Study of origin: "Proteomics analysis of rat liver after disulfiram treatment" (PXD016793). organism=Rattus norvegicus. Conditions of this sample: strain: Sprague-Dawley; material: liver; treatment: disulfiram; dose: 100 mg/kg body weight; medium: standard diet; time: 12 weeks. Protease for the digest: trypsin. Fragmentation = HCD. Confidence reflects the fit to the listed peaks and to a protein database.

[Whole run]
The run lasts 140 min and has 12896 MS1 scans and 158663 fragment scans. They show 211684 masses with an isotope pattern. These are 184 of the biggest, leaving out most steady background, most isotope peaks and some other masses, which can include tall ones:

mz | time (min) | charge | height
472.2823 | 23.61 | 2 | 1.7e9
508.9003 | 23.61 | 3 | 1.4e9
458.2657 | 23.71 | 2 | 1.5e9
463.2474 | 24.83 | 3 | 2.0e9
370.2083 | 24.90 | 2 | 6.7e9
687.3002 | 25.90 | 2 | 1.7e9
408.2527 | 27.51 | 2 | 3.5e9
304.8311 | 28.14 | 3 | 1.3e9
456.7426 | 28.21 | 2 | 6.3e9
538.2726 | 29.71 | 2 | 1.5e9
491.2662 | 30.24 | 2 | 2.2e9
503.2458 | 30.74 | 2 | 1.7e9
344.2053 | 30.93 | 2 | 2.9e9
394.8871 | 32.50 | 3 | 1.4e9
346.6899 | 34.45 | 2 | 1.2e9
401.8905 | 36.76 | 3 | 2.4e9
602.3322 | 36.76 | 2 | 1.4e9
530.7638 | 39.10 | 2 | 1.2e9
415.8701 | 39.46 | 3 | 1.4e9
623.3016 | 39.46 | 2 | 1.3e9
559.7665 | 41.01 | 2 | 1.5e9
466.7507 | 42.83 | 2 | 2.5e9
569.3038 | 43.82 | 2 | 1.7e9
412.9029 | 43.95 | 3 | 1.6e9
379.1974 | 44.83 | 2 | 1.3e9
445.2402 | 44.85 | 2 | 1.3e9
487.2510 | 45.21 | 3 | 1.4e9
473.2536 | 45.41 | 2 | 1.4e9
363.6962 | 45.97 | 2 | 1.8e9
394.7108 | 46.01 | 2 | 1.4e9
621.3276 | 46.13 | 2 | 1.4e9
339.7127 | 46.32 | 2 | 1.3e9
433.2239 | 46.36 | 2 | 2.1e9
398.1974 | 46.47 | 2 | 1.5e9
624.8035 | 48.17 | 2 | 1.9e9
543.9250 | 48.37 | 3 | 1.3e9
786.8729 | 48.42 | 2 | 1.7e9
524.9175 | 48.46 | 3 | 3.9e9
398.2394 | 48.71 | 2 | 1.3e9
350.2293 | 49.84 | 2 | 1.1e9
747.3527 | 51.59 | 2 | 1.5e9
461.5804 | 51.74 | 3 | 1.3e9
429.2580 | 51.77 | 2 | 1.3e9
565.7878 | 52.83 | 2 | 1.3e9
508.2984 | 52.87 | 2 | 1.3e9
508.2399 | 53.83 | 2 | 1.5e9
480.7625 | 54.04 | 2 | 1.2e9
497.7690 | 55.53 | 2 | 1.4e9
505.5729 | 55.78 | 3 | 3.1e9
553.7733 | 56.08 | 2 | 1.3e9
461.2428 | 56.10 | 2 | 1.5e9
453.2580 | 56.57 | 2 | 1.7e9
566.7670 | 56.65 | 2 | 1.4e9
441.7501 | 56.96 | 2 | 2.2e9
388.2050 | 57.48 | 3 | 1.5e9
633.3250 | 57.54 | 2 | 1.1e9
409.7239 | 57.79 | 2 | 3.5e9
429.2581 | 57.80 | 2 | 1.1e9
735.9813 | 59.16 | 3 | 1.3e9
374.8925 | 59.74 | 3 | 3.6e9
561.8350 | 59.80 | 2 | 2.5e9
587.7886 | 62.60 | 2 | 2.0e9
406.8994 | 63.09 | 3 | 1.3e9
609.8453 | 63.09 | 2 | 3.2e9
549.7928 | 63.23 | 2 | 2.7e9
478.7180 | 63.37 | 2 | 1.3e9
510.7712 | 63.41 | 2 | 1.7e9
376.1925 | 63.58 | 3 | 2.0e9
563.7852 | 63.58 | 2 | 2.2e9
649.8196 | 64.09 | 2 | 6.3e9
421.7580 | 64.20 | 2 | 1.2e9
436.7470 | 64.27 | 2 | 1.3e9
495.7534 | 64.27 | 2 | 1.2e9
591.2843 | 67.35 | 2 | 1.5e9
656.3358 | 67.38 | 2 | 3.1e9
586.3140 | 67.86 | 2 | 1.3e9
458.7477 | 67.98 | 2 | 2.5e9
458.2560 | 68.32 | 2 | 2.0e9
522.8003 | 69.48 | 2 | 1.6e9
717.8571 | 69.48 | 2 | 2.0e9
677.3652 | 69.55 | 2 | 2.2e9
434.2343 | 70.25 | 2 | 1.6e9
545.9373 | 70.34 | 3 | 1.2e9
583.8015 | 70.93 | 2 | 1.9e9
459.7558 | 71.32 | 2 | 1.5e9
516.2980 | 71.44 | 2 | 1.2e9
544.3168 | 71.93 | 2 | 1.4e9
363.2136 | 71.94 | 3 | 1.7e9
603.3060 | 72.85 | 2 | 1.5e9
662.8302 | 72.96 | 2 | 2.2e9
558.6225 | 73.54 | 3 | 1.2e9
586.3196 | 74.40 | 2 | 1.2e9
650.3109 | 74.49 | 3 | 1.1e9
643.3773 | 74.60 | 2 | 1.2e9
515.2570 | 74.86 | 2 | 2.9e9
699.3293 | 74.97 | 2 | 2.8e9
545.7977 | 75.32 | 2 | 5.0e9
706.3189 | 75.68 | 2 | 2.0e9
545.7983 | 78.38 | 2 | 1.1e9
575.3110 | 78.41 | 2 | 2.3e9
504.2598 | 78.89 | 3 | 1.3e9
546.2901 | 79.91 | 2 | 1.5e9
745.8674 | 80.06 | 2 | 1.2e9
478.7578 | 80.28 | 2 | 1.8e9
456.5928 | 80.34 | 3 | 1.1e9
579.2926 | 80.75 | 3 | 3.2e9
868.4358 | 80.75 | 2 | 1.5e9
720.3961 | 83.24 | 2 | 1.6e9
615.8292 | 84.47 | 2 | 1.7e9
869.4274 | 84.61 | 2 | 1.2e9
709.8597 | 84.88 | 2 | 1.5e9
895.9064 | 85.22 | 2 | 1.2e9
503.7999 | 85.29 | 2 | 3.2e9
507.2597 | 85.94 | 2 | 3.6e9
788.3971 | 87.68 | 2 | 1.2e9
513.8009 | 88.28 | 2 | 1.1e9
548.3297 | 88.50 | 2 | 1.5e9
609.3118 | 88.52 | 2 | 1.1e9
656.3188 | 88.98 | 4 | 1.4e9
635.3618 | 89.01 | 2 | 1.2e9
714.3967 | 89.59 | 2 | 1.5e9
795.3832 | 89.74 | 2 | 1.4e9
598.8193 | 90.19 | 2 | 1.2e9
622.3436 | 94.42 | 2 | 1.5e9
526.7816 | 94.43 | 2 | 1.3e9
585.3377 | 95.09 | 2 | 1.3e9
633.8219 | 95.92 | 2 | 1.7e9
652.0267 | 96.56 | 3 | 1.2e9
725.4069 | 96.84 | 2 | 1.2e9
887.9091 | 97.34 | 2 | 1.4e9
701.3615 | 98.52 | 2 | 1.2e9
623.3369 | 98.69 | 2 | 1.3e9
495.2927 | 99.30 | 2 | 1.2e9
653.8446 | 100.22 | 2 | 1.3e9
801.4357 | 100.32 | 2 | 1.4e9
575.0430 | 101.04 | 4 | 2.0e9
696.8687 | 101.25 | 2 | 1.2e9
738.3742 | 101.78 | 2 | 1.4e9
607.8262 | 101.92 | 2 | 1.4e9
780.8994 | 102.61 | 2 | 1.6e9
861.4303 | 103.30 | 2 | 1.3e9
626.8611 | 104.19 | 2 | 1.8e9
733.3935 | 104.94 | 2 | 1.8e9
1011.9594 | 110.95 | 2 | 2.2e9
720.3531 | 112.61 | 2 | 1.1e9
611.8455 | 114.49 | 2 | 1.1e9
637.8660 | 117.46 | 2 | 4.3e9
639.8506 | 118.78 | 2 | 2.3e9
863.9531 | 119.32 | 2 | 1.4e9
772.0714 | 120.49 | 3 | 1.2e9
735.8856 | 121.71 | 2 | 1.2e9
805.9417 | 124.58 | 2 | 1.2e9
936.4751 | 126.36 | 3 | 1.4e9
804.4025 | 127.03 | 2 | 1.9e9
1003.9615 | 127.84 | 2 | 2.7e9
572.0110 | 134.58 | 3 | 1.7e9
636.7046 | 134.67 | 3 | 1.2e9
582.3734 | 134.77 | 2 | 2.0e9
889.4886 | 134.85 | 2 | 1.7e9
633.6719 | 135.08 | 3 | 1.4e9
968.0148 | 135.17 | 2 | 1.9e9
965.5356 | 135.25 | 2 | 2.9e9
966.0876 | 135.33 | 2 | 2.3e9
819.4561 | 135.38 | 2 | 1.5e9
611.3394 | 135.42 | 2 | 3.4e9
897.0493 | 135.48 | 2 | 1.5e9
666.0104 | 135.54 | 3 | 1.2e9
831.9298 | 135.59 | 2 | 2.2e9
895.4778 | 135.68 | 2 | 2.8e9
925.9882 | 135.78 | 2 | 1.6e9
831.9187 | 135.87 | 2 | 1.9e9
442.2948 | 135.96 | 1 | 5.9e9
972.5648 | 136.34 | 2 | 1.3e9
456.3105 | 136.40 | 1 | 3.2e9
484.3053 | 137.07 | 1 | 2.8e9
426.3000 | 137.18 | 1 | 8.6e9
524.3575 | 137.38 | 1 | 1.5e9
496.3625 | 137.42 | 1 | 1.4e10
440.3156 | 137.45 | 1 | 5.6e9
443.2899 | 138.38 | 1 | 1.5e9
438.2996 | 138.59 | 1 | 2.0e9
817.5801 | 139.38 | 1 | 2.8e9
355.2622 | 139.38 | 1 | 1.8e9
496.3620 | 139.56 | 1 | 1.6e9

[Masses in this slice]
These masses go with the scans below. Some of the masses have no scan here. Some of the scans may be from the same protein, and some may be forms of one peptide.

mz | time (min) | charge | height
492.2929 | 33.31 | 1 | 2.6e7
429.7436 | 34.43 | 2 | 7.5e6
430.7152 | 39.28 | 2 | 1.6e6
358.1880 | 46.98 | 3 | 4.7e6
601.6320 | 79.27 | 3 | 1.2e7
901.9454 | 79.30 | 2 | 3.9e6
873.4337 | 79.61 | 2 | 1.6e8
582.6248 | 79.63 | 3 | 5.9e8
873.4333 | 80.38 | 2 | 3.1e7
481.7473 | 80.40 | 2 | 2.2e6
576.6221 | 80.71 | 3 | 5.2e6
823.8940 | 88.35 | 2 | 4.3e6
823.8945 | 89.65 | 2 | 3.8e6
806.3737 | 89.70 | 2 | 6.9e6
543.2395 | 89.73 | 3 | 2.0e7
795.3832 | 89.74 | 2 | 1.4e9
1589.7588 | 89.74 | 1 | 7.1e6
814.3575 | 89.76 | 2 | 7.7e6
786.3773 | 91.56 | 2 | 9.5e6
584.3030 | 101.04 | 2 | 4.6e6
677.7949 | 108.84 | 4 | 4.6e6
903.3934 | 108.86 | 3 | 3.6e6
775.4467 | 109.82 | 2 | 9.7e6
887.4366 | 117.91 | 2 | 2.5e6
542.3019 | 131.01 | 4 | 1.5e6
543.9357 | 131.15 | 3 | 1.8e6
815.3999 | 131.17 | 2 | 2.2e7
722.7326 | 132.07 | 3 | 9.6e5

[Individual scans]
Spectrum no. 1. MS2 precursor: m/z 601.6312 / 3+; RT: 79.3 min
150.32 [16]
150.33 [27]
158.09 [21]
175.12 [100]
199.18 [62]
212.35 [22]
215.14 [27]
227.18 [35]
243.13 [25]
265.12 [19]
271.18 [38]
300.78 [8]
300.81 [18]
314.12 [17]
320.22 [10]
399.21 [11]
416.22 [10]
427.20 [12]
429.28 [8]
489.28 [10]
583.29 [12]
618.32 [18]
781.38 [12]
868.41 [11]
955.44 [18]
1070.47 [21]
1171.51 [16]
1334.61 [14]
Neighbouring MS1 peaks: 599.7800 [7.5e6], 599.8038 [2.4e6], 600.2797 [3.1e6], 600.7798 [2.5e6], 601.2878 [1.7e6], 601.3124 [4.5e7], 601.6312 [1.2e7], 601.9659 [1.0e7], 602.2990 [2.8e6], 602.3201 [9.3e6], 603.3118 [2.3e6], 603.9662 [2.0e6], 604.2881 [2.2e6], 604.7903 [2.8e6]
Assignments: y1-NH3 = 158.09; y1 = 175.12; a2 = 199.18; internal LE-CO = 215.14; b2 = 227.18; internal LE = 243.13; internal YT = 265.12; y3 = 489.28; y4 = 618.32; y5 = 781.38; y6 = 868.41; y7 = 955.44; y8 = 1070.47; y9 = 1171.51; y10 = 1334.61
Putative IDs:
1) LLLEYTDSSYEEK[Carbamidomethyl]R, probability 65%
2) LLLEYTDSSYEE[Carbamidomethyl]KR, probability 10%
The fragments leave the site open.

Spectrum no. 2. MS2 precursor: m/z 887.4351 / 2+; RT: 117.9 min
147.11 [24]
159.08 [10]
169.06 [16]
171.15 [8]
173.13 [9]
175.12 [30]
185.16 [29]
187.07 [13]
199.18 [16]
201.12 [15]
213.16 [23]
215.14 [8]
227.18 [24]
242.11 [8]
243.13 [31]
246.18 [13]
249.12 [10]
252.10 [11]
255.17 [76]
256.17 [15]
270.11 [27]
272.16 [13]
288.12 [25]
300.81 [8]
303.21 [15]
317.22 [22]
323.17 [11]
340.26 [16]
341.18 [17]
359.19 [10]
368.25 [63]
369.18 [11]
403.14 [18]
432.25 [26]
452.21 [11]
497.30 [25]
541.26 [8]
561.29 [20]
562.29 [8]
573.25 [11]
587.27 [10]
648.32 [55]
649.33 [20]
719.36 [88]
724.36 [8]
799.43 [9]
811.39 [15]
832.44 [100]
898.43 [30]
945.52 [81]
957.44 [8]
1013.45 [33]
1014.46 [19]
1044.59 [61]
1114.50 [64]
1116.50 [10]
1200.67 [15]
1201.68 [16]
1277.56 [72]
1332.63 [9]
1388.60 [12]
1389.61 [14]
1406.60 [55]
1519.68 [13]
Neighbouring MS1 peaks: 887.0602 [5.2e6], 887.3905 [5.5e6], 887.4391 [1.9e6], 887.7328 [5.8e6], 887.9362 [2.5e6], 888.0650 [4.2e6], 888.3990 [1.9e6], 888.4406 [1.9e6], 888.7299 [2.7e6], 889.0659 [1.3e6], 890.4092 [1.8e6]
Assignments: y1 = 175.12; a2 = 227.18; b2 = 255.17; y2 = 303.21; a3 = 340.26; b3 = 368.25; y3 = 432.25; b4 = 497.30; y4 = 561.29; y5 = 724.36; y6 = 811.39; y7 = 898.43; y8 = 1013.45; y9 = 1114.50; y10 = 1277.56; y11-H2O = 1388.60; y11-H2O iso1 = 1389.61; y11 = 1406.60; y12 = 1519.68
Putative IDs:
1) [Formyl]-LLLEYTDSSYEEKR, probability 90%

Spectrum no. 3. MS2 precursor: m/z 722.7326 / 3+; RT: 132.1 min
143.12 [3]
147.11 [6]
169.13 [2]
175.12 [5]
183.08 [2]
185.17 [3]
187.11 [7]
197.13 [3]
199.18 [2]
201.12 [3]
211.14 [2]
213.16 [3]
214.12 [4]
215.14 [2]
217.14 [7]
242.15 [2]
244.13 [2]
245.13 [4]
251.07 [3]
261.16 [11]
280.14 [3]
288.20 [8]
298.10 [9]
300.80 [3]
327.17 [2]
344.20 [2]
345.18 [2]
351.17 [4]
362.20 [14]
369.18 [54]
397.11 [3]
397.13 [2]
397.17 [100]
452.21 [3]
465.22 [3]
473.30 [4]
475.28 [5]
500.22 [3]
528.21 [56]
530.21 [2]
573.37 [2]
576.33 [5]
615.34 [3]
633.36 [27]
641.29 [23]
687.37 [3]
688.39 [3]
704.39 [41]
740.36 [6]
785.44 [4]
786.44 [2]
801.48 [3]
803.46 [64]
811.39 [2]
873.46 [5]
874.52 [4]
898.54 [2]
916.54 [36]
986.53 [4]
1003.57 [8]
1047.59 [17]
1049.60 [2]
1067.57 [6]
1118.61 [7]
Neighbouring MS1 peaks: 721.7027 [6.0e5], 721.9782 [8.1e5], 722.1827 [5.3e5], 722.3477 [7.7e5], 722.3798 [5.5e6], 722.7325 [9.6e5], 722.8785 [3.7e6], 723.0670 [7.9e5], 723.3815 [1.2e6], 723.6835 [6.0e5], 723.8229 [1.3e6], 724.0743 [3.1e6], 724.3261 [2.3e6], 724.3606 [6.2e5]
Assignments: y1 = 175.12; b3 = 280.14; b5 = 465.22; b9 = 873.46; b10 = 986.53; y9-CH4SO = 1003.57; y9 = 1067.57
Putative IDs:
1) AAHANPPTLLLPVIHM[Oxidation]LEGR, probability 90%

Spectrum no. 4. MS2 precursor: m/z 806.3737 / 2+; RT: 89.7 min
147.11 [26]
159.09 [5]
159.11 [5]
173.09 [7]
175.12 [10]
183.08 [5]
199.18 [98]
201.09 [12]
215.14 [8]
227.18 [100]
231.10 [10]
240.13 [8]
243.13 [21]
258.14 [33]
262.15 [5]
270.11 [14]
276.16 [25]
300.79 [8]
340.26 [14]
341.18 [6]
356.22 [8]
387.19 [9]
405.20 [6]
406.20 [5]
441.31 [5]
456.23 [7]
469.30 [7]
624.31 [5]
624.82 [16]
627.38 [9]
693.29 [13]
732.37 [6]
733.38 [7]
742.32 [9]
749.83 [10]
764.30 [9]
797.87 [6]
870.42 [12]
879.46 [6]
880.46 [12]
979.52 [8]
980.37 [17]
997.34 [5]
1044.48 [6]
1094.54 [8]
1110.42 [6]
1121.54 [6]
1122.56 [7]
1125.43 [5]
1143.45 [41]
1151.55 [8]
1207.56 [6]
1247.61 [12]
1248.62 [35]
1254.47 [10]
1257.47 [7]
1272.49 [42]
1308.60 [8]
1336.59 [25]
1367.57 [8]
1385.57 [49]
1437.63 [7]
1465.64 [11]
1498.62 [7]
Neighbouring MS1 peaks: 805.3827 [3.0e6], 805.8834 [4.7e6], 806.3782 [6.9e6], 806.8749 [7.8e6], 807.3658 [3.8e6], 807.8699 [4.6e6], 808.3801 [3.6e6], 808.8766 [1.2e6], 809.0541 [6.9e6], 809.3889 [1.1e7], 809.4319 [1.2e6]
Assignments: y1 = 147.11; a2 = 199.18; internal LE-CO = 215.14; b2 = 227.18; internal LE = 243.13; y2-H2O = 258.14; y2 = 276.16; b3 = 340.26; internal LLE = 356.22; y3-H2O = 387.19; y3 = 405.20; internal LEY = 406.20; a4 = 441.31; b4 = 469.30; y11++ = 693.29; y6 = 742.32; y12++ = 749.83; b7 = 870.42; y8 = 980.37; b9 = 1044.48; y9-H2O = 1125.43; y9 = 1143.45; y10-H2O = 1254.47; y10 = 1272.49; a11 = 1308.60; b11 = 1336.59; y11-H2O = 1367.57; y11 = 1385.57; b12 = 1465.64
Putative IDs:
1) LLLEYTDSSYEEK and a sodium ion in place of a proton (+21.982 Da), position not fixed by the fragments, probability 90%

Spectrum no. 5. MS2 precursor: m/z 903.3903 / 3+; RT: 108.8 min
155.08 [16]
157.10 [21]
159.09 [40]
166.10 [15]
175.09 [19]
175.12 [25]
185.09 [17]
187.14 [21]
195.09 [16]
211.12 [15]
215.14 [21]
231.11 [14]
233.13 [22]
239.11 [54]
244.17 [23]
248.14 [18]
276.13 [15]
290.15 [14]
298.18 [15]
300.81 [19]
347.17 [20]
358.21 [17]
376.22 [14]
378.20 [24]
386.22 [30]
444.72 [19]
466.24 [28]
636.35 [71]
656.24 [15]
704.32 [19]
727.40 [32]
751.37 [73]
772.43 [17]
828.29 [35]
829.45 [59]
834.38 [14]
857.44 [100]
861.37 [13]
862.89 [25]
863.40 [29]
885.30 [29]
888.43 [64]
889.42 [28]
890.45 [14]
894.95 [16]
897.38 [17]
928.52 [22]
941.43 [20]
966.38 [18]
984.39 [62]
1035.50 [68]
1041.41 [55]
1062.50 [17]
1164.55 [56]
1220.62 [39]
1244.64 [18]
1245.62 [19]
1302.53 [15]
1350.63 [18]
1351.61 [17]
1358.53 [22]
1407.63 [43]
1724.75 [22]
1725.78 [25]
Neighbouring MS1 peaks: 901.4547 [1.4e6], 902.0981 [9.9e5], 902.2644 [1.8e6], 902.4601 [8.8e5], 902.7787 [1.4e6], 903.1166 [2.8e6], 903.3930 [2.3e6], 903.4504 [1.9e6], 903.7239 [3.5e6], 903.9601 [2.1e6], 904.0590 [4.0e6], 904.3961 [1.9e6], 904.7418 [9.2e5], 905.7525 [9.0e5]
Assignments: internal GP = 155.08; internal GV = 157.10; imm(W) = 159.09; y1 = 175.12; a2 = 211.12; b2 = 239.11; y8++ = 444.72; y4 = 466.24; y6 = 636.35; b5 = 656.24; y12++ = 704.32; y7 = 751.37; b7 = 828.29; y14++ = 834.38; y15++ = 862.89; y15++ iso1 = 863.40; y8 = 888.43; parent-H2O+++ = 897.38; b9-H2O = 966.38; b9 = 984.39; y9 = 1035.50; b10 = 1041.41; y10 = 1164.55; y11 = 1350.63; b13 = 1358.53; y12 = 1407.63; y15 = 1724.75
Putative IDs:
1) HTC[Carbamidomethyl]EQGDGVGPYGWEFHDGLSFGR, probability 99%

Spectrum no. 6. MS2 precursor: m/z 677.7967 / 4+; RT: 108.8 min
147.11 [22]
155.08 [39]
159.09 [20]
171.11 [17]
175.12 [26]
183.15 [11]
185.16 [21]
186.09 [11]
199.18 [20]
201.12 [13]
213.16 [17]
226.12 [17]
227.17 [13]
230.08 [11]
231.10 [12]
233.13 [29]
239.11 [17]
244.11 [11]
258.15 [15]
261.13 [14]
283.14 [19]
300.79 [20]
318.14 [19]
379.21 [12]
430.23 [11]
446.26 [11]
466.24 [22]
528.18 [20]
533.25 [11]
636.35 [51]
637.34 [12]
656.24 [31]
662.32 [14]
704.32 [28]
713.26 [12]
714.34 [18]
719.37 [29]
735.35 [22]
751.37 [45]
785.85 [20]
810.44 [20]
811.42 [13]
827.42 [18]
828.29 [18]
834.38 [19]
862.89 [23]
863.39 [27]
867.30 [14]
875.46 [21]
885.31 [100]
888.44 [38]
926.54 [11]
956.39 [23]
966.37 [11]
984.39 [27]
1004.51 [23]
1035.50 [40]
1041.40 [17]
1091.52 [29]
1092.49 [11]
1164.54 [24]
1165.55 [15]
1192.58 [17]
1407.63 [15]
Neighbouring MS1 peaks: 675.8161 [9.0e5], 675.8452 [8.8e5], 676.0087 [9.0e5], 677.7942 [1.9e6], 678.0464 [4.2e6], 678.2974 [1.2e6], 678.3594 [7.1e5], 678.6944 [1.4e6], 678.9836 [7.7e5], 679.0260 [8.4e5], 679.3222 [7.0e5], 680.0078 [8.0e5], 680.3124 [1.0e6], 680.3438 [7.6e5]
Same neutral mass as scan 5, at another charge and at about the same time. The peaks in common include scan 5's y7, y8, y9, y10, y12, y12++, y14++ and y15++.
Assignments: internal GP = 155.08; imm(W) = 159.09; y1 = 175.12; internal QG = 186.09; internal LS = 201.12; internal GDG = 230.08; b2 = 239.11; internal GW = 244.11; internal GPY = 318.14; y3 = 379.21; y4 = 466.24; b4 = 528.18; y6 = 636.35; b5 = 656.24; y12++ = 704.32; b6 = 713.26; y7 = 751.37; y13++ = 785.85; b7 = 828.29; y14++ = 834.38; y15++ = 862.89; b8-H2O = 867.30; b8 = 885.31; y8 = 888.44; a9 = 956.39; b9-H2O = 966.37; b9 = 984.39; y9 = 1035.50; b10 = 1041.40; y10 = 1164.54; y12 = 1407.63
Putative IDs:
1) HTC[Carbamidomethyl]EQGDGVGPYGWEFHDGLSFGR, probability 99%
Apparently also in the isolation window: LGSTAIGIQTSEGVC[Carbamidomethyl]LAVEK, charge 3, m/z 678.36; its peaks: y1 = 147.11; b2 = 171.11; b3 = 258.15; b5 = 430.23; y4 = 446.26; y6 = 719.37; y8 = 875.46; y9 = 1004.51; y11 = 1192.58

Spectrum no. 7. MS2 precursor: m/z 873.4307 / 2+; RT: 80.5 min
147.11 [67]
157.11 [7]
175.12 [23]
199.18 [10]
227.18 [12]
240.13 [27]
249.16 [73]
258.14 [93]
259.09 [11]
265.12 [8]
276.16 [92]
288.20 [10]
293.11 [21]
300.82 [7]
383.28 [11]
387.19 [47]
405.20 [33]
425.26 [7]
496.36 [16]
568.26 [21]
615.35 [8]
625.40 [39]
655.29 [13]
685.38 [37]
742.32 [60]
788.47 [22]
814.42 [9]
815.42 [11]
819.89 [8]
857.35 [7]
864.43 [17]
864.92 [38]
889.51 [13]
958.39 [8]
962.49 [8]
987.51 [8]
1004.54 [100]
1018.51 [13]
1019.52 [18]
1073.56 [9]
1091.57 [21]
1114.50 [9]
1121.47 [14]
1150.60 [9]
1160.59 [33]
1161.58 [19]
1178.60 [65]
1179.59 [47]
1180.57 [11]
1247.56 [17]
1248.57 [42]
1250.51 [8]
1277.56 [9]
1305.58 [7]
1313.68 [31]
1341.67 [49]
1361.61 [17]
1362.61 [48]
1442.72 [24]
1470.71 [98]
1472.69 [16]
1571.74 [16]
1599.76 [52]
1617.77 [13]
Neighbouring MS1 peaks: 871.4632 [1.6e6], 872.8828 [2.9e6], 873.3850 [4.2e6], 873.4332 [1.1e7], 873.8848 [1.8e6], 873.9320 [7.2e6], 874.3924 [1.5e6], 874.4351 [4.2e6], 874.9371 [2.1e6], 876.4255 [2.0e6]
Compared with scan 4, the neutral mass is about 134.11 Da heavier. Recurring here: scan 4's y1, y2, y3 and y6. Moved by the same mass: that scan's b7 to 1004.54 (b8 here), b9 to 1178.60 (b10 here), b11 to 1470.71 (b12 here), b12 to 1599.76 (b13 here).
Assignments: y1 = 147.11; internal LL-CO = 199.18; internal LL = 227.18; y2-H2O = 258.14; internal EE = 259.09; internal YT = 265.12; y2 = 276.16; internal EY = 293.11; b3 = 383.28; y3-H2O = 387.19; y3 = 405.20; b4 = 496.36; y4 = 568.26; b5 = 625.40; y5 = 655.29; y6 = 742.32; b6 = 788.47; y7 = 857.35; parent-H2O++ = 864.43; parent-NH3++ = 864.92; b7 = 889.51; y8 = 958.39; b8-NH3 = 987.51; b8 = 1004.54; b9-H2O = 1073.56; b9 = 1091.57; y9 = 1121.47; b10-H2O = 1160.59; b10-NH3 = 1161.58; b10 = 1178.60; y10 = 1250.51; a11 = 1313.68; b11 = 1341.67; a12 = 1442.72; b12 = 1470.71; y13-H2O = 1571.74; b13 = 1599.76
Putative IDs:
1) RLLLEYTDSSYEEK, probability 99%

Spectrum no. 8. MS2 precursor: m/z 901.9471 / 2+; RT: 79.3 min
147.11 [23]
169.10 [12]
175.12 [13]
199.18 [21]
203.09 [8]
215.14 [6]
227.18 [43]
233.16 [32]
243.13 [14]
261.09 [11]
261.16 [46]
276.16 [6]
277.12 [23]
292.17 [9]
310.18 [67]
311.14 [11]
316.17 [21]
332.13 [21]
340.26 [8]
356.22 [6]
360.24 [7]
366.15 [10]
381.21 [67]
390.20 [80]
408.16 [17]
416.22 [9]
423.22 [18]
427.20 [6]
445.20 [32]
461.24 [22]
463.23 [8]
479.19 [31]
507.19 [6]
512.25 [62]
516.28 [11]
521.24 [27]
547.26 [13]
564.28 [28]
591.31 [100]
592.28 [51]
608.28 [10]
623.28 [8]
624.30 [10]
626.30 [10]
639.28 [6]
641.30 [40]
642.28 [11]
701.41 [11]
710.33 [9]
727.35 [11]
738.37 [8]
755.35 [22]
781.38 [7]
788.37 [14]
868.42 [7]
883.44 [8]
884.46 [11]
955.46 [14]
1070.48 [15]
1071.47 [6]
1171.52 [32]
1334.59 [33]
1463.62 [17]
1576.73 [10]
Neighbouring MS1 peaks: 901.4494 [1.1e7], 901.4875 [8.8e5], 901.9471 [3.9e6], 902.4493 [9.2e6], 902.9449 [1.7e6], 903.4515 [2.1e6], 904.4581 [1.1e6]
Compared with scan 4, the neutral mass is about 191.15 Da heavier. Shared peaks include that scan's b2 and b3. Moved by the same mass: that scan's y8 to 1171.52 (y9 here), y9 to 1334.59 (y10 here), y10 to 1463.62 (y11 here), y11 to 1576.73 (y12 here).
Assignments: y1 = 175.12; a2 = 199.18; b2 = 227.18; b3 = 340.26; y2 = 360.24; y5 = 781.38; y6 = 868.42; y7 = 955.46; y8 = 1070.48; y9 = 1171.52; y10 = 1334.59; y11 = 1463.62; y12 = 1576.73
Putative IDs:
1) LLLEYTDSSYEEK[Carbamidomethyl]R, probability 90%

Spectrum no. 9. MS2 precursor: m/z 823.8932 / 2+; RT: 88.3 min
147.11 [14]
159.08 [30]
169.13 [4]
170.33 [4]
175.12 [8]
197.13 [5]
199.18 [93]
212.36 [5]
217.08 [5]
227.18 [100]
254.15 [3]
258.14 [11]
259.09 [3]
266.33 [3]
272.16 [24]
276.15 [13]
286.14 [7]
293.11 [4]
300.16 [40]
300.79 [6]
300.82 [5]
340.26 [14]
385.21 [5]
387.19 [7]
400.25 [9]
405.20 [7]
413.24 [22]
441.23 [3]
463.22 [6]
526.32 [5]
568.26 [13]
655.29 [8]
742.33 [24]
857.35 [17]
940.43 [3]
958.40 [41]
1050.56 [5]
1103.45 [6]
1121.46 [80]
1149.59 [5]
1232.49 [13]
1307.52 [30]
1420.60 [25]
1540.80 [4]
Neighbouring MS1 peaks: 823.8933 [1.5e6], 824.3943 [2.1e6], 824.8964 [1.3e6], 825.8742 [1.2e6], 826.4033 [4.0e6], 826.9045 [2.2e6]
Relative to scan 4, this peptide measures about 35.04 Da heavier. Shared peaks include that scan's b2, b3, y1, y2, y3 and y6. Moved by the same mass: that scan's y10 to 1307.52, y11 to 1420.60.
Assignments: y1 = 147.11; a2 = 199.18; internal TD = 217.08; b2 = 227.18; y2-H2O = 258.14; internal EE = 259.09; internal LE[Carbamidomethyl]-CO = 272.16; y2 = 276.15; internal YE = 293.11; internal LE[Carbamidomethyl] = 300.16; b3 = 340.26; y3-H2O = 387.19; y3 = 405.20; internal LLE[Carbamidomethyl] = 413.24; internal LE[Carbamidomethyl]Y = 463.22; b4 = 526.32; y4 = 568.26; y5 = 655.29; y6 = 742.33; y7 = 857.35; y8 = 958.40; y9-H2O = 1103.45; y9 = 1121.46; y10 = 1307.52; y11 = 1420.60
Putative IDs:
1) LLLE[Carbamidomethyl]YTDSSYEEK, probability 90%

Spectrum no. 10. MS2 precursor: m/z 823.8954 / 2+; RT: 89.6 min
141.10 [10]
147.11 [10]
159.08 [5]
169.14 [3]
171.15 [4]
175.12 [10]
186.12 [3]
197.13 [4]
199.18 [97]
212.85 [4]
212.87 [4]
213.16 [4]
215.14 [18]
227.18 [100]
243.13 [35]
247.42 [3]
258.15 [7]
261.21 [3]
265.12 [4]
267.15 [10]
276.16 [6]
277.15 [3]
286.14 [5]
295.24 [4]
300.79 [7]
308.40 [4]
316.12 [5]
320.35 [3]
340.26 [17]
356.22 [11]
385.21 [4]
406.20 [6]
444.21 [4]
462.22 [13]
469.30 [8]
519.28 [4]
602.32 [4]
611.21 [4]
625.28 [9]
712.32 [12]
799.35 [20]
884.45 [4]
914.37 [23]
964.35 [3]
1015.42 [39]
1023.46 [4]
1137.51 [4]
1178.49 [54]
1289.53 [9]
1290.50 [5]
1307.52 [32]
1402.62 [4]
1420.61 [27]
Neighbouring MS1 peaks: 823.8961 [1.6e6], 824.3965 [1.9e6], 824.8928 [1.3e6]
Same precursor as scan 9. A modification may sit on another residue here, which would move the fragments between the two sites. The peaks in common include that scan's b2, b3, y1, y2, y10 and y11.
Assignments: y1 = 147.11; a2 = 199.18; internal LE-CO = 215.14; b2 = 227.18; internal LE = 243.13; y2-H2O = 258.15; internal YT = 265.12; y2 = 276.16; b3 = 340.26; internal LLE = 356.22; internal LEY = 406.20; y3-H2O = 444.21; y3 = 462.22; b4 = 469.30; internal LLEY = 519.28; y4 = 625.28; y5 = 712.32; y6 = 799.35; y7 = 914.37; y8 = 1015.42; y9 = 1178.49; y10-H2O = 1289.53; y10-NH3 = 1290.50; y10 = 1307.52; y11 = 1420.61
Putative IDs:
1) LLLEYTDSSYE[Carbamidomethyl]EK, probability 75%

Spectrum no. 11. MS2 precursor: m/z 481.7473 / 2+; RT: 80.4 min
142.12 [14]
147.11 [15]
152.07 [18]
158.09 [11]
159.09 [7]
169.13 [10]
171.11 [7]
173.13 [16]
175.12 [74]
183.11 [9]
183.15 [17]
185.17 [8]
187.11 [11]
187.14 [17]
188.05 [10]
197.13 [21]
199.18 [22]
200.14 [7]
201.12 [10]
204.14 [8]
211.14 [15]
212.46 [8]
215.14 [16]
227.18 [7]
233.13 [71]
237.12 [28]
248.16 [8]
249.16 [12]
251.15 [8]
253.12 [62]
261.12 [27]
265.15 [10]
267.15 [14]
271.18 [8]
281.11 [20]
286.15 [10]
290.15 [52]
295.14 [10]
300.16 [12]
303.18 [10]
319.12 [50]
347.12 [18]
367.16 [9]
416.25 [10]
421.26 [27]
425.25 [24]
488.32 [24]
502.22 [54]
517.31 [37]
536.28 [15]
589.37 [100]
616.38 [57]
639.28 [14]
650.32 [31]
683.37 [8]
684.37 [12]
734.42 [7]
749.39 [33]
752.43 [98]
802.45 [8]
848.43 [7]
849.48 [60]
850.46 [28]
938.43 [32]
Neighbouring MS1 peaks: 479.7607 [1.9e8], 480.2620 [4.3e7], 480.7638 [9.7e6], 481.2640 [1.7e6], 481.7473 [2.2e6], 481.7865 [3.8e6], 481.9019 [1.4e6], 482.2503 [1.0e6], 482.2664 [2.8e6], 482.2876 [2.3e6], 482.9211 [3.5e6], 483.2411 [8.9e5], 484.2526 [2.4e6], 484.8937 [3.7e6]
Assignments: y1-NH3 = 158.09; imm(W) = 159.09; y1 = 175.12; y3-NH3 = 286.15; y3 = 303.18; a2 = 319.12; b2 = 347.12; y5 = 517.31; y6 = 616.38; y7 = 802.45
Putative IDs:
1) C[Carbamidomethyl]WVTLGAR, probability 85%
Apparently also in the isolation window: IPYTTVLR, charge 2, m/z 481.79; its peaks: b2 = 211.14; y4 = 488.32; y5 = 589.37; y6 = 752.43; y7 = 849.48

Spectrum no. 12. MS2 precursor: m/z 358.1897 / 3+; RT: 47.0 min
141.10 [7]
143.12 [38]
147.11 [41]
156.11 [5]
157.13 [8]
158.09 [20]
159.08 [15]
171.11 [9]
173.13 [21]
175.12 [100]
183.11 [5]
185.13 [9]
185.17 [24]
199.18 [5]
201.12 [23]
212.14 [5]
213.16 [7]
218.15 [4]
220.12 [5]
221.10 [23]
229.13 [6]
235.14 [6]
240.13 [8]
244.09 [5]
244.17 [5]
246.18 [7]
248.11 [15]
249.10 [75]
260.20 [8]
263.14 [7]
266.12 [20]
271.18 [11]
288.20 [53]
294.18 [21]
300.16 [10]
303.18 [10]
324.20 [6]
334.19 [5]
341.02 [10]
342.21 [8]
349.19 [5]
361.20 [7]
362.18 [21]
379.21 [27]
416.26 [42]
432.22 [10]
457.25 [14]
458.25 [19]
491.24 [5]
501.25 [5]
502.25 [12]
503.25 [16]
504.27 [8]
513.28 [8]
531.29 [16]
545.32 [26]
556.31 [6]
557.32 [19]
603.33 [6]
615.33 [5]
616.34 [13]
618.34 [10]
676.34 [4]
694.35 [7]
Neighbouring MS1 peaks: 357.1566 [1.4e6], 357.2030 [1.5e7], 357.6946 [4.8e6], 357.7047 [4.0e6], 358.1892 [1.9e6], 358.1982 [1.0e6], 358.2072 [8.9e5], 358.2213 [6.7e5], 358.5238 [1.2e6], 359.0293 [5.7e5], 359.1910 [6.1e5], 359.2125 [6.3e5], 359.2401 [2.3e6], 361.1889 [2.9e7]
Assignments: internal AL-CO = 157.13; y1-NH3 = 158.09; y1 = 175.12; internal AL = 185.13; internal DGA = 244.09; b2-H2O = 248.11; b2-NH3 = 249.10; b2 = 266.12; y2-NH3 = 271.18; y2 = 288.20; y3-NH3 = 342.21; b3-H2O = 361.20; b3-NH3 = 362.18; b3 = 379.21; y4 = 416.26; y5-H2O = 513.28; y5 = 531.29; y6-H2O = 676.34; y6 = 694.35
Putative IDs:
1) QHIYDGALR, probability 99%

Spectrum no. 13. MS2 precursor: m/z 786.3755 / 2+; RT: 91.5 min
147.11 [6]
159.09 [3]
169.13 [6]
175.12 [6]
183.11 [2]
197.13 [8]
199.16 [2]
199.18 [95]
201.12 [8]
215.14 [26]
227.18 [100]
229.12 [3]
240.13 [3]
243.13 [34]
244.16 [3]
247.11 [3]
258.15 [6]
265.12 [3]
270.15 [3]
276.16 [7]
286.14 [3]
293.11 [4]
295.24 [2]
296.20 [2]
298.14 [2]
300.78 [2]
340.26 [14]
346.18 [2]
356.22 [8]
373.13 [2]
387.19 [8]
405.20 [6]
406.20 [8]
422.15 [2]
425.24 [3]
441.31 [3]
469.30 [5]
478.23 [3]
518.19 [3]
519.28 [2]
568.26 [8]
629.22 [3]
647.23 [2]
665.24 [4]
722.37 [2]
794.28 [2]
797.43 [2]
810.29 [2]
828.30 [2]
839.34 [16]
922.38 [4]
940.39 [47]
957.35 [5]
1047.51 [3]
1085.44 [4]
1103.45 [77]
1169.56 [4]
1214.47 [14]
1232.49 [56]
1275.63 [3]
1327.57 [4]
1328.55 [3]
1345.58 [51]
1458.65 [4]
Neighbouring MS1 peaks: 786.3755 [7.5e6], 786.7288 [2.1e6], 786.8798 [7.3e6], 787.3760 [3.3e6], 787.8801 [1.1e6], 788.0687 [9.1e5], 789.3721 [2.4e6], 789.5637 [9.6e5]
Assignments: y1 = 147.11; a2 = 199.18; internal LE-CO = 215.14; b2 = 227.18; internal LE = 243.13; internal YT-H2O = 247.11; y2-H2O = 258.15; internal YT = 265.12; y2 = 276.16; internal EY = 293.11; b3 = 340.26; internal LLE = 356.22; y3-H2O = 387.19; y3 = 405.20; internal LEY = 406.20; internal YEE = 422.15; a4 = 441.31; b4 = 469.30; internal LLEY = 519.28; y4 = 568.26; y7 = 839.34; y8-H2O = 922.38; y8 = 940.39; y9-H2O = 1085.44; y9 = 1103.45; y10-H2O = 1214.47; y10 = 1232.49; y11-H2O = 1327.57; y11-NH3 = 1328.55; y11 = 1345.58; y12 = 1458.65
Putative IDs:
1) LLLEYTD[Dehydrated]SSYEEK, probability 45%
2) LLLEYTDS[Dehydrated]SYEEK, probability 20%
3) LLLEYTDSS[Dehydrated]YEEK, probability 20%
The fragments leave the site open.

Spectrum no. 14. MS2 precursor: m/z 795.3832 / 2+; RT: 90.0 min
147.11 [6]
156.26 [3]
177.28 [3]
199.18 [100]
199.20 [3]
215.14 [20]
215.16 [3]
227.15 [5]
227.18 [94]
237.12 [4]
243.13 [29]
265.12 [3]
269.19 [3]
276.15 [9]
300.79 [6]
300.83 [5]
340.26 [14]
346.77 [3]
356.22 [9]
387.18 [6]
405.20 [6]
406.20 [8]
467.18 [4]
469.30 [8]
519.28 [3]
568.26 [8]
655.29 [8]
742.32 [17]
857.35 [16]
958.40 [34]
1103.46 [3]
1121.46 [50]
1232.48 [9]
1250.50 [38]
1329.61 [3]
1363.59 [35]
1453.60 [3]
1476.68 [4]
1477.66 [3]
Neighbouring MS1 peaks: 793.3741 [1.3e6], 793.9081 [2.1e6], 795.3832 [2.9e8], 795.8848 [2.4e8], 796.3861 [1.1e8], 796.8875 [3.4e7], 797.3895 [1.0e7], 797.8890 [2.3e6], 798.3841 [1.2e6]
Relative to scan 9, this peptide measures about 57.02 Da lighter. Shared peaks include that scan's y2, y3, y4, y5, y6, y7, y8 and y9. Moved by the same mass: scan 9's b4 to 469.30, y10 to 1250.50, y11 to 1363.59.
Assignments: y1 = 147.11; a2 = 199.18; internal LE-CO = 215.14; b2 = 227.18; internal YT-CO = 237.12; internal LE = 243.13; internal YT = 265.12; y2 = 276.15; b3 = 340.26; internal LLE = 356.22; y3-H2O = 387.18; y3 = 405.20; internal LEY = 406.20; internal YTDS = 467.18; b4 = 469.30; internal LLEY = 519.28; y4 = 568.26; y5 = 655.29; y6 = 742.32; y7 = 857.35; y8 = 958.40; y9-H2O = 1103.46; y9 = 1121.46; y10-H2O = 1232.48; y10 = 1250.50; y11 = 1363.59; y12 = 1476.68
Putative IDs:
1) LLLEYTDSSYEEK, probability 99%

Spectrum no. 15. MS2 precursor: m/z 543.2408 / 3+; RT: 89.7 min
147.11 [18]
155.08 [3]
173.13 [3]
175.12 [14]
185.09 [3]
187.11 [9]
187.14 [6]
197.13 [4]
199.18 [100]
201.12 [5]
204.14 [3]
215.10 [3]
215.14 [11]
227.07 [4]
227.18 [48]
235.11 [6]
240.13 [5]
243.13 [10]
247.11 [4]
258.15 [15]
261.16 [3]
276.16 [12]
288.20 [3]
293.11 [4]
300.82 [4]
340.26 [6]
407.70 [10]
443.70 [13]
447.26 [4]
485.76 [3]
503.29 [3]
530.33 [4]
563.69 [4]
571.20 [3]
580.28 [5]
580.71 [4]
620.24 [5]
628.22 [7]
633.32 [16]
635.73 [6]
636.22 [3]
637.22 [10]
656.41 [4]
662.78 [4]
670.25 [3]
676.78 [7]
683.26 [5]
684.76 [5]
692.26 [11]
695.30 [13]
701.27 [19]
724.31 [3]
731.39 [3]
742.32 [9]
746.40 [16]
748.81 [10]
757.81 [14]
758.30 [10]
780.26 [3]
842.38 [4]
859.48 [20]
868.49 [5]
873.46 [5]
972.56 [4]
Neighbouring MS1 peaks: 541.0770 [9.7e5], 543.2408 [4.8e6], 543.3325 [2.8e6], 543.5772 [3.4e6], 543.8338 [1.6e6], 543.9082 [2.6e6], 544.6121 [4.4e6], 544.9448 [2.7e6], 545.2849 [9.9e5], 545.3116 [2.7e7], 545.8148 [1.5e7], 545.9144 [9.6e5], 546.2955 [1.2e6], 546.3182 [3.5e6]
Relative to scan 9, the neutral mass is about 19.07 Da lighter. The peaks in common include scan 9's b2, b3, y1, y2 and y6.
Assignments: y1 = 147.11; a2 = 199.18; b2 = 227.18; y2-H2O = 258.15; y2 = 276.16; internal YE = 293.11; b3 = 340.26; y10-H2O++ = 635.73; y10-NH3++ = 636.22; y11-H2O++ = 692.26; y11++ = 701.27; y6-H2O = 724.31; y6 = 742.32; y12-H2O++ = 748.81; y12++ = 757.81
Putative IDs:
1) LLLEYTDSSYEEK with a calcium ion in place of two protons (+37.947 Da); the site is not settled, probability 90%

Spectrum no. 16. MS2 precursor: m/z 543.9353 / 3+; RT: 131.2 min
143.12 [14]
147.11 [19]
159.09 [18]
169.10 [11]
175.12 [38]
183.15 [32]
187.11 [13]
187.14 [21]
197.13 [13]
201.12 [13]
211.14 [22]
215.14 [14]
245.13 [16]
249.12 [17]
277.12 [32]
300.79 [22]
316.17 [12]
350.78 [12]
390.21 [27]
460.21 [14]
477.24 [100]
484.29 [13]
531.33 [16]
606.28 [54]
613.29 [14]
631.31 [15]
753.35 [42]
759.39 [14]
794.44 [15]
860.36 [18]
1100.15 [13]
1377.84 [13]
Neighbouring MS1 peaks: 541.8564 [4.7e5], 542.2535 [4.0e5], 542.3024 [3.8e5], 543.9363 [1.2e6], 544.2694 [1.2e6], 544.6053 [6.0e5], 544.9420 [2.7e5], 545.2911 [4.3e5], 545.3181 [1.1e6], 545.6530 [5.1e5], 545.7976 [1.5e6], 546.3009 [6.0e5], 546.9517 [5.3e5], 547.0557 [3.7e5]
Assignments: b2 = 169.10; y1 = 175.12; internal SV = 187.11; internal EF-CO = 249.12; internal EF = 277.12; b3 = 316.17; y4 = 390.21; y5-NH3 = 460.21; y5 = 477.24; y6 = 606.28; b6 = 631.31; y7 = 753.35
Putative IDs:
1) APFSVEFVFESGSAR, probability 99%

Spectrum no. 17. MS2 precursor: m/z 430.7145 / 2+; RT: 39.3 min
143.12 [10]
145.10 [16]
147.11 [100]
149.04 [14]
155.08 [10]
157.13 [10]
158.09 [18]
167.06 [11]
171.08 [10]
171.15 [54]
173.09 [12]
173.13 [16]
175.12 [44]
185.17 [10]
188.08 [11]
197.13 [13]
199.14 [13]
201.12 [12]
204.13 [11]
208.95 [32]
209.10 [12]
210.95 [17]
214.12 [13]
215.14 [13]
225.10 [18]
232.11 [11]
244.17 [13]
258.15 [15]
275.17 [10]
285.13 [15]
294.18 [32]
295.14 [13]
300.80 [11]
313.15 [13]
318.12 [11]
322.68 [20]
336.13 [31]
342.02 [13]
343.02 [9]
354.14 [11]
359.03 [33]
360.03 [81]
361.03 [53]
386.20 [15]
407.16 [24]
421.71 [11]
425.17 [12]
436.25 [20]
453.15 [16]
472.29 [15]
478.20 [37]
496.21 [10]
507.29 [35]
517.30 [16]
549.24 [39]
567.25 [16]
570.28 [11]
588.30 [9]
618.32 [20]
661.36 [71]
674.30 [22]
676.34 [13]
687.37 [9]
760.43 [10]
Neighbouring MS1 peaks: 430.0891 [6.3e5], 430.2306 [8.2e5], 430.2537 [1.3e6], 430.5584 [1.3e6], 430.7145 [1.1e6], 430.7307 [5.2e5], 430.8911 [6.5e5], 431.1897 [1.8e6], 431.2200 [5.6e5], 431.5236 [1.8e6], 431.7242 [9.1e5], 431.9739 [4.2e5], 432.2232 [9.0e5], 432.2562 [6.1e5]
Assignments: y1 = 147.11; internal AAA = 214.12; y2 = 294.18; y6++ = 322.68; b3-H2O = 336.13; b3 = 354.14; b4-H2O = 407.16; parent-H2O++ = 421.71; b4 = 425.17; y4 = 436.25; b5-H2O = 478.20; b5 = 496.21; y5 = 507.29; b6-H2O = 549.24; b6 = 567.25
Putative IDs:
1) ESHAAAFK, probability 99%

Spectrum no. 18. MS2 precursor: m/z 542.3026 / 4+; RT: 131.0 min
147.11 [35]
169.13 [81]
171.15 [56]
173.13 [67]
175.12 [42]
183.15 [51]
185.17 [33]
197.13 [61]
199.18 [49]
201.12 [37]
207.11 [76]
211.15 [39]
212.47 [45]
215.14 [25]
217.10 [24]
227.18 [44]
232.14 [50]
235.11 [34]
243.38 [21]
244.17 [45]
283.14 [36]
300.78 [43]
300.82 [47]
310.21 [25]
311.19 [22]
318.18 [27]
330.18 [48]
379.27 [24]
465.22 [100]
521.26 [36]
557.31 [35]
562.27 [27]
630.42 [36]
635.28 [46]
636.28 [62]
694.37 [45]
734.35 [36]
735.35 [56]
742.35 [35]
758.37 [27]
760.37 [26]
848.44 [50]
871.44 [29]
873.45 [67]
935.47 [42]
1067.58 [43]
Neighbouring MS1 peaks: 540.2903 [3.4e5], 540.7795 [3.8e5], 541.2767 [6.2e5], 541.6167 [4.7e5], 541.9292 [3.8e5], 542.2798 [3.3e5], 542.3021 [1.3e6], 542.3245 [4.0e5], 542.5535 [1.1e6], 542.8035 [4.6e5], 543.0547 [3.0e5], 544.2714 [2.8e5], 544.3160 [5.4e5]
Same neutral mass as scan 3, in a different charge state. The peaks in common include that scan's b5, b9, y1 and y9.
Assignments: y1 = 175.12; y2 = 232.14; internal LPV = 310.21; b5 = 465.22; y5-CH4SO = 557.31; b6 = 562.27; y6-CH4SO = 694.37; b8-H2O = 742.35; y6 = 758.37; b8 = 760.37; y7 = 871.44; b9 = 873.45; y9 = 1067.58
Putative IDs:
1) AAHANPPTLLLPVIHM[Oxidation]LEGR, probability 90%

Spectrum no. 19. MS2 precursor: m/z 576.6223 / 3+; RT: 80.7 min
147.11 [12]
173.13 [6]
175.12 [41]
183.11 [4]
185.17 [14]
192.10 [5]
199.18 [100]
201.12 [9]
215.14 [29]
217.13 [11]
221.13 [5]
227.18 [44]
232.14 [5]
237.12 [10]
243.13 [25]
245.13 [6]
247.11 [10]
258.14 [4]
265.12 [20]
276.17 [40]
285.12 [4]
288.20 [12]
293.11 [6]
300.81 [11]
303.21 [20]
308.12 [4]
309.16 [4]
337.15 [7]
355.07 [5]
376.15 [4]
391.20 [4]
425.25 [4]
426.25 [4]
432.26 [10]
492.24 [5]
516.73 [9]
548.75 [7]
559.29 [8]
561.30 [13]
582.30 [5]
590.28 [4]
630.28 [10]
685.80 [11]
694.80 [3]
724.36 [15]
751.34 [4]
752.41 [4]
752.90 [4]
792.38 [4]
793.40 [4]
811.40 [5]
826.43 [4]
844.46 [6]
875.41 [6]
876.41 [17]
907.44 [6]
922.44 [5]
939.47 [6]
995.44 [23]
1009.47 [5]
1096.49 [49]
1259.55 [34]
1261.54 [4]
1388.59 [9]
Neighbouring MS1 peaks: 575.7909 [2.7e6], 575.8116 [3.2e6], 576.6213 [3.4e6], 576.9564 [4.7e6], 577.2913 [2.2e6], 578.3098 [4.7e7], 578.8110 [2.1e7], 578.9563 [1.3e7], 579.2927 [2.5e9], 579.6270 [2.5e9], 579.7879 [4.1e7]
Against scan 8, the neutral mass is about 75.03 Da lighter. The peaks in common include scan 8's b2 and y1. Shifted by that mass: scan 8's y8 to 995.44, y9 to 1096.49, y10 to 1259.55, y11 to 1388.59.
Assignments: y1 = 175.12; a2 = 199.18; internal LE-CO = 215.14; b2 = 227.18; internal YT-CO = 237.12; internal LE = 243.13; internal YT-H2O = 247.11; internal EK = 258.14; internal YT = 265.12; internal EY = 293.11; y2 = 303.21; y3 = 432.26; y9++ = 548.75; y4 = 561.30; y10++ = 630.28; y11-H2O++ = 685.80; y11++ = 694.80; y5 = 724.36; y12++ = 751.34; y6 = 811.40; y8 = 995.44; y9 = 1096.49; y10 = 1259.55; y11 = 1388.59
Putative IDs:
1) LLLEYTD[Dehydrated]SSYEEKR, probability 60%
2) LLLEYTDS[Dehydrated]SYEEKR, probability 25%
The fragments leave the site open.

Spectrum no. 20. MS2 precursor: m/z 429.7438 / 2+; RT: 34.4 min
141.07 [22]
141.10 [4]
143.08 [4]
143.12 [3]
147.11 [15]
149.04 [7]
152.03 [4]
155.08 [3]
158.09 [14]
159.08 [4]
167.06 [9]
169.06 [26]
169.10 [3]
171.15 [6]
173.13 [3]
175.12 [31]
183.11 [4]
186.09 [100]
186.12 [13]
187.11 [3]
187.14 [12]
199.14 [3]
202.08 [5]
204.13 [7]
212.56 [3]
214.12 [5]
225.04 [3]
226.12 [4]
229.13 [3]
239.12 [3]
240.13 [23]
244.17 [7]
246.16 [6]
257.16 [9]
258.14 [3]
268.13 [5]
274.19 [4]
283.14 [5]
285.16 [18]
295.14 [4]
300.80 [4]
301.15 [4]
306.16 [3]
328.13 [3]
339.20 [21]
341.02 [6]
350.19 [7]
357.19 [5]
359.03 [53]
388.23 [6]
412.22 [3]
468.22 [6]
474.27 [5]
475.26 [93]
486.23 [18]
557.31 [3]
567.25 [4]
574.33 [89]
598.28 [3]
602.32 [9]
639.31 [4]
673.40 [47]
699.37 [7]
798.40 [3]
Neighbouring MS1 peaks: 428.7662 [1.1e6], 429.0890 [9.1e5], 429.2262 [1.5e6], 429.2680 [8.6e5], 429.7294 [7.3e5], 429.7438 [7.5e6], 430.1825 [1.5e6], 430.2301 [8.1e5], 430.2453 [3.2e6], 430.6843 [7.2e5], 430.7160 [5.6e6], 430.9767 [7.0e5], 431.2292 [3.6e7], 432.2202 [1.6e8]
Assignments: a2 = 158.09; b2-NH3 = 169.06; internal VS-H2O = 169.10; internal VV-CO = 171.15; y1 = 175.12; b2 = 186.09; internal NV-CO = 186.12; internal VS = 187.11; internal VV = 199.14; internal SN = 202.08; internal NV = 214.12; y4-H2O++ = 229.13; a3 = 257.16; b3-NH3 = 268.13; y2 = 274.19; internal VSN-H2O = 283.14; b3 = 285.16; internal VSN = 301.15; y3 = 388.23; y4 = 475.26; y5-NH3 = 557.31; y5 = 574.33; y6 = 673.40
Putative IDs:
1) ANVVSNVR, probability 99%

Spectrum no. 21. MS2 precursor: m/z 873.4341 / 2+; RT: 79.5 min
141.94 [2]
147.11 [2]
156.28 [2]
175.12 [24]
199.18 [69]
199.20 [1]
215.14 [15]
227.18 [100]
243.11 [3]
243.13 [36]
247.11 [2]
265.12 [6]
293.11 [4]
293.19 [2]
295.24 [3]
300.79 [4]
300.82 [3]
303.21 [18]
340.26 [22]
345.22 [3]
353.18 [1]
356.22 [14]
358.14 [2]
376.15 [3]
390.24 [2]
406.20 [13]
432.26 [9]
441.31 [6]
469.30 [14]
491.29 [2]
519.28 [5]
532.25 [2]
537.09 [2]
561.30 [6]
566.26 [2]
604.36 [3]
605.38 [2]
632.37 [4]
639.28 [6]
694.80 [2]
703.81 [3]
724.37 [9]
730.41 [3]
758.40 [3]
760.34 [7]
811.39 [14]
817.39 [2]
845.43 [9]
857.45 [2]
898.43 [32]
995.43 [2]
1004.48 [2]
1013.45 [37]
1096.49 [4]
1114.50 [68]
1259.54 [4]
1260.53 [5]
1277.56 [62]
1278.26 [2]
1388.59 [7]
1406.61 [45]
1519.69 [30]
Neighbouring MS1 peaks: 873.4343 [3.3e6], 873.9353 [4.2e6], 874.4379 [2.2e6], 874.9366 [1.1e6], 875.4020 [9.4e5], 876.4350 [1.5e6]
Relative to scan 8, the neutral mass is about 57.03 Da lighter. The peaks in common include that scan's b2, b3 and y1. Moved by the same mass: scan 8's y2 to 303.21, y5 to 724.37, y6 to 811.39, y7 to 898.43, y8 to 1013.45.
Assignments: y1 = 175.12; a2 = 199.18; internal LE-CO = 215.14; b2 = 227.18; internal LE = 243.13; internal YT-H2O = 247.11; internal YT = 265.12; internal EY = 293.11; y2 = 303.21; b3 = 340.26; internal LLE = 356.22; internal LEY = 406.20; y3 = 432.26; a4 = 441.31; b4 = 469.30; internal LLEY = 519.28; y4 = 561.30; b5 = 632.37; y10++ = 639.28; y11-H2O++ = 694.80; y11++ = 703.81; y5 = 724.37; y12++ = 760.34; y6 = 811.39; y7 = 898.43; y8-H2O = 995.43; y8 = 1013.45; y9-H2O = 1096.49; y9 = 1114.50; y10-H2O = 1259.54; y10-NH3 = 1260.53; y10 = 1277.56; y11-H2O = 1388.59; y11 = 1406.61; y12 = 1519.69
Putative IDs:
1) LLLEYTDSSYEEKR, probability 99%

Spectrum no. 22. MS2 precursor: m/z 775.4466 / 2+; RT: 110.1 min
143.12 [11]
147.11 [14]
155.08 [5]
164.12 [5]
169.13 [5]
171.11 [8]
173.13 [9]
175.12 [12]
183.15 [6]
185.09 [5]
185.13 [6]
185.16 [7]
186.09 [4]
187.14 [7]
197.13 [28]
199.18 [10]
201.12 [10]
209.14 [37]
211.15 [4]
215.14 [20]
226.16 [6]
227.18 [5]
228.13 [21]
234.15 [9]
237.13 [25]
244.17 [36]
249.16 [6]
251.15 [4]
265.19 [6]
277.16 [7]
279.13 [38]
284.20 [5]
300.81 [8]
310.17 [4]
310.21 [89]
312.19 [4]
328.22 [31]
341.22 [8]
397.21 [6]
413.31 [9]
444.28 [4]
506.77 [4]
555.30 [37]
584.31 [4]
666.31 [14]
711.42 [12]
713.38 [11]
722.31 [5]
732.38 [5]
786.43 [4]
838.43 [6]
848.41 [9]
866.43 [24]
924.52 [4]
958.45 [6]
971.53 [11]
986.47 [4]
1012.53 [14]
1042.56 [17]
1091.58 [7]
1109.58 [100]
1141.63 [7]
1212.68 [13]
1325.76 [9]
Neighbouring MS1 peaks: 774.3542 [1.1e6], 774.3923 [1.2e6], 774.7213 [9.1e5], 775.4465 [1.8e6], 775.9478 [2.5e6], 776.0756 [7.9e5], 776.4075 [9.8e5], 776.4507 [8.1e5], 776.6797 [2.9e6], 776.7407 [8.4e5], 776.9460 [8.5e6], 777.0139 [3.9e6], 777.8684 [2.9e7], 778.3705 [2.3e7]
Assignments: y1 = 147.11; internal PG = 155.08; internal TV-CO = 173.13; internal LP-CO = 183.15; a2 = 187.14; b2-H2O = 197.13; internal LL-CO = 199.18; internal TV = 201.12; internal LP = 211.15; b2 = 215.14; y2-H2O = 226.16; internal LL = 227.18; y2 = 244.17; b3-H2O = 310.21; b3 = 328.22; internal PPTT = 397.21; y4 = 444.28; y10++ = 506.77; y11++ = 555.30; y7 = 713.38; y10 = 1012.53; y11-H2O = 1091.58; y11 = 1109.58
Putative IDs:
1) LTLLPPTTPGDTVPK, probability 99%

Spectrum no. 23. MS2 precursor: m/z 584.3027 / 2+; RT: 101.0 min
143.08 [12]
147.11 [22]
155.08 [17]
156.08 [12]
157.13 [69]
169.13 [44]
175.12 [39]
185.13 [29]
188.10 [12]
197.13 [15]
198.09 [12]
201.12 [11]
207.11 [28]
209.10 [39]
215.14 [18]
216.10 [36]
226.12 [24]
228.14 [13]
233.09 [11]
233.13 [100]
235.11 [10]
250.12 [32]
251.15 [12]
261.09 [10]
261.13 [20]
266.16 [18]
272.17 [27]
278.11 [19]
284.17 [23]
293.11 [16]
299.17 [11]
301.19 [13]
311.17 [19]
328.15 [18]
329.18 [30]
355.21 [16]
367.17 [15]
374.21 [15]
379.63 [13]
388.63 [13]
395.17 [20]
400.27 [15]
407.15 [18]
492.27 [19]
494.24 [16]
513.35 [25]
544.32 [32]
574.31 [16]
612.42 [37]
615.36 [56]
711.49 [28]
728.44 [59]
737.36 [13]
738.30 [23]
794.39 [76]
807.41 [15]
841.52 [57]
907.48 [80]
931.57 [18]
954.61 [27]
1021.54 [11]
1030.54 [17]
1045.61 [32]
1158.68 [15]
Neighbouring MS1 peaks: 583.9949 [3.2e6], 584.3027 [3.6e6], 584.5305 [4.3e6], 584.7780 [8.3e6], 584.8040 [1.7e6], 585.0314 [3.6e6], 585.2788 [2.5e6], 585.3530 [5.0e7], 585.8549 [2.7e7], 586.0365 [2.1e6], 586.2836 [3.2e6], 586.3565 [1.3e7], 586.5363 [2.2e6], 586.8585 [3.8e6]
Assignments: y1 = 175.12; b2-CH4SO = 197.13; a2 = 233.13; b2 = 261.13; b3 = 374.21; y4 = 574.31; y6 = 794.39; y7 = 907.48
Putative IDs:
1) M[Oxidation]ILGYWNVR, probability 99%
Apparently also in the isolation window: ALNYEINGYVVIKPR, charge 3, m/z 583.66; its peaks: b2 = 185.13; y2 = 272.17; b3 = 299.17; y3 = 400.27; y4 = 513.35; y5 = 612.42; y6 = 711.49; y8 = 931.57; y9 = 1045.61

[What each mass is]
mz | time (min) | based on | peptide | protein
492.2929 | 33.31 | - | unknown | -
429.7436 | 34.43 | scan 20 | ANVVSNVR | Mogs
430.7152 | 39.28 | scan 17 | ESHAAAFK | Mogs
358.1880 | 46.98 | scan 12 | QHIYDGALR | Mogs
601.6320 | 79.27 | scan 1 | LLLEYTDSSYEEK[Carbamidomethyl]R (uncertain) | Gstm1 (or a close relative), if the peptide is right
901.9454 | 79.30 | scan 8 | LLLEYTDSSYEEK[Carbamidomethyl]R | Gstm1 (or a close relative)
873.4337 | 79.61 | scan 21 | LLLEYTDSSYEEKR | Gstm1 (or a close relative)
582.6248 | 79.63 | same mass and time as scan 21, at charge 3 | LLLEYTDSSYEEKR | Gstm1 (or a close relative)
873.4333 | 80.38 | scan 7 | RLLLEYTDSSYEEK | Gstm1 (or a close relative)
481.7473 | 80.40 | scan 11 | C[Carbamidomethyl]WVTLGAR | Mogs
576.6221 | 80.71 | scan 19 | LLLEYTD[Dehydrated]SSYEEKR (site uncertain) | Gstm1 (or a close relative)
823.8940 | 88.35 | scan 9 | LLLE[Carbamidomethyl]YTDSSYEEK | Gstm1 (or a close relative)
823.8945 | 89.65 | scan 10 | LLLEYTDSSYE[Carbamidomethyl]EK (uncertain) | Gstm1 (or a close relative), if the peptide is right
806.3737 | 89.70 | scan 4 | LLLEYTDSSYEEK, carrying a sodium ion in place of a proton (+21.982 Da) at an undetermined site | Gstm1 (or a close relative)
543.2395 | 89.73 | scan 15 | LLLEYTDSSYEEK with a calcium ion in place of two protons (+37.947 Da); the site is not settled | Gstm1 (or a close relative)
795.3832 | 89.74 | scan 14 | LLLEYTDSSYEEK | Gstm1 (or a close relative)
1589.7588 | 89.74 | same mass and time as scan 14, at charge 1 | LLLEYTDSSYEEK | Gstm1 (or a close relative)
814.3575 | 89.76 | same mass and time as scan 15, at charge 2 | LLLEYTDSSYEEK plus a calcium ion in place of two protons (+37.947 Da), site not determined | Gstm1 (or a close relative)
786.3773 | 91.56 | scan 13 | LLLEYTD[Dehydrated]SSYEEK (site uncertain) | Gstm1 (or a close relative)
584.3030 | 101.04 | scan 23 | M[Oxidation]ILGYWNVR | Gstm1
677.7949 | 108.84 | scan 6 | HTC[Carbamidomethyl]EQGDGVGPYGWEFHDGLSFGR | Mogs
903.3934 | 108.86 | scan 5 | HTC[Carbamidomethyl]EQGDGVGPYGWEFHDGLSFGR | Mogs
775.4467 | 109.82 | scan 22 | LTLLPPTTPGDTVPK | Mogs
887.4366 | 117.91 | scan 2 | [Formyl]-LLLEYTDSSYEEKR | Gstm1 (or a close relative)
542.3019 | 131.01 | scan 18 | AAHANPPTLLLPVIHM[Oxidation]LEGR | Mogs
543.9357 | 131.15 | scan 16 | APFSVEFVFESGSAR | Mogs
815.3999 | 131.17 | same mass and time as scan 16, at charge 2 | APFSVEFVFESGSAR | Mogs
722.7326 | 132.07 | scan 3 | AAHANPPTLLLPVIHM[Oxidation]LEGR | Mogs

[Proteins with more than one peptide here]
- Scans 2, 4, 7, 8, 9, 13, 14, 15, 19, 21 and 23: 4 peptides of Glutathione S-transferase Mu 1 (Gstm1, P04905). These scans cover residues 3-11 and 18-32 of its 218 residues. 3 of the peptides could also come from a close relative. Scans 1 and 10 may belong here too.
- Scans 3, 5, 6, 11, 12, 16, 17, 18, 20 and 22: 8 peptides of Mannosyl-oligosaccharide glucosidase (Mogs, O88941). These scans cover residues 134-166, 241-255, 325-339, 359-366, 504-523, 599-606 and 786-793 of its 834 residues.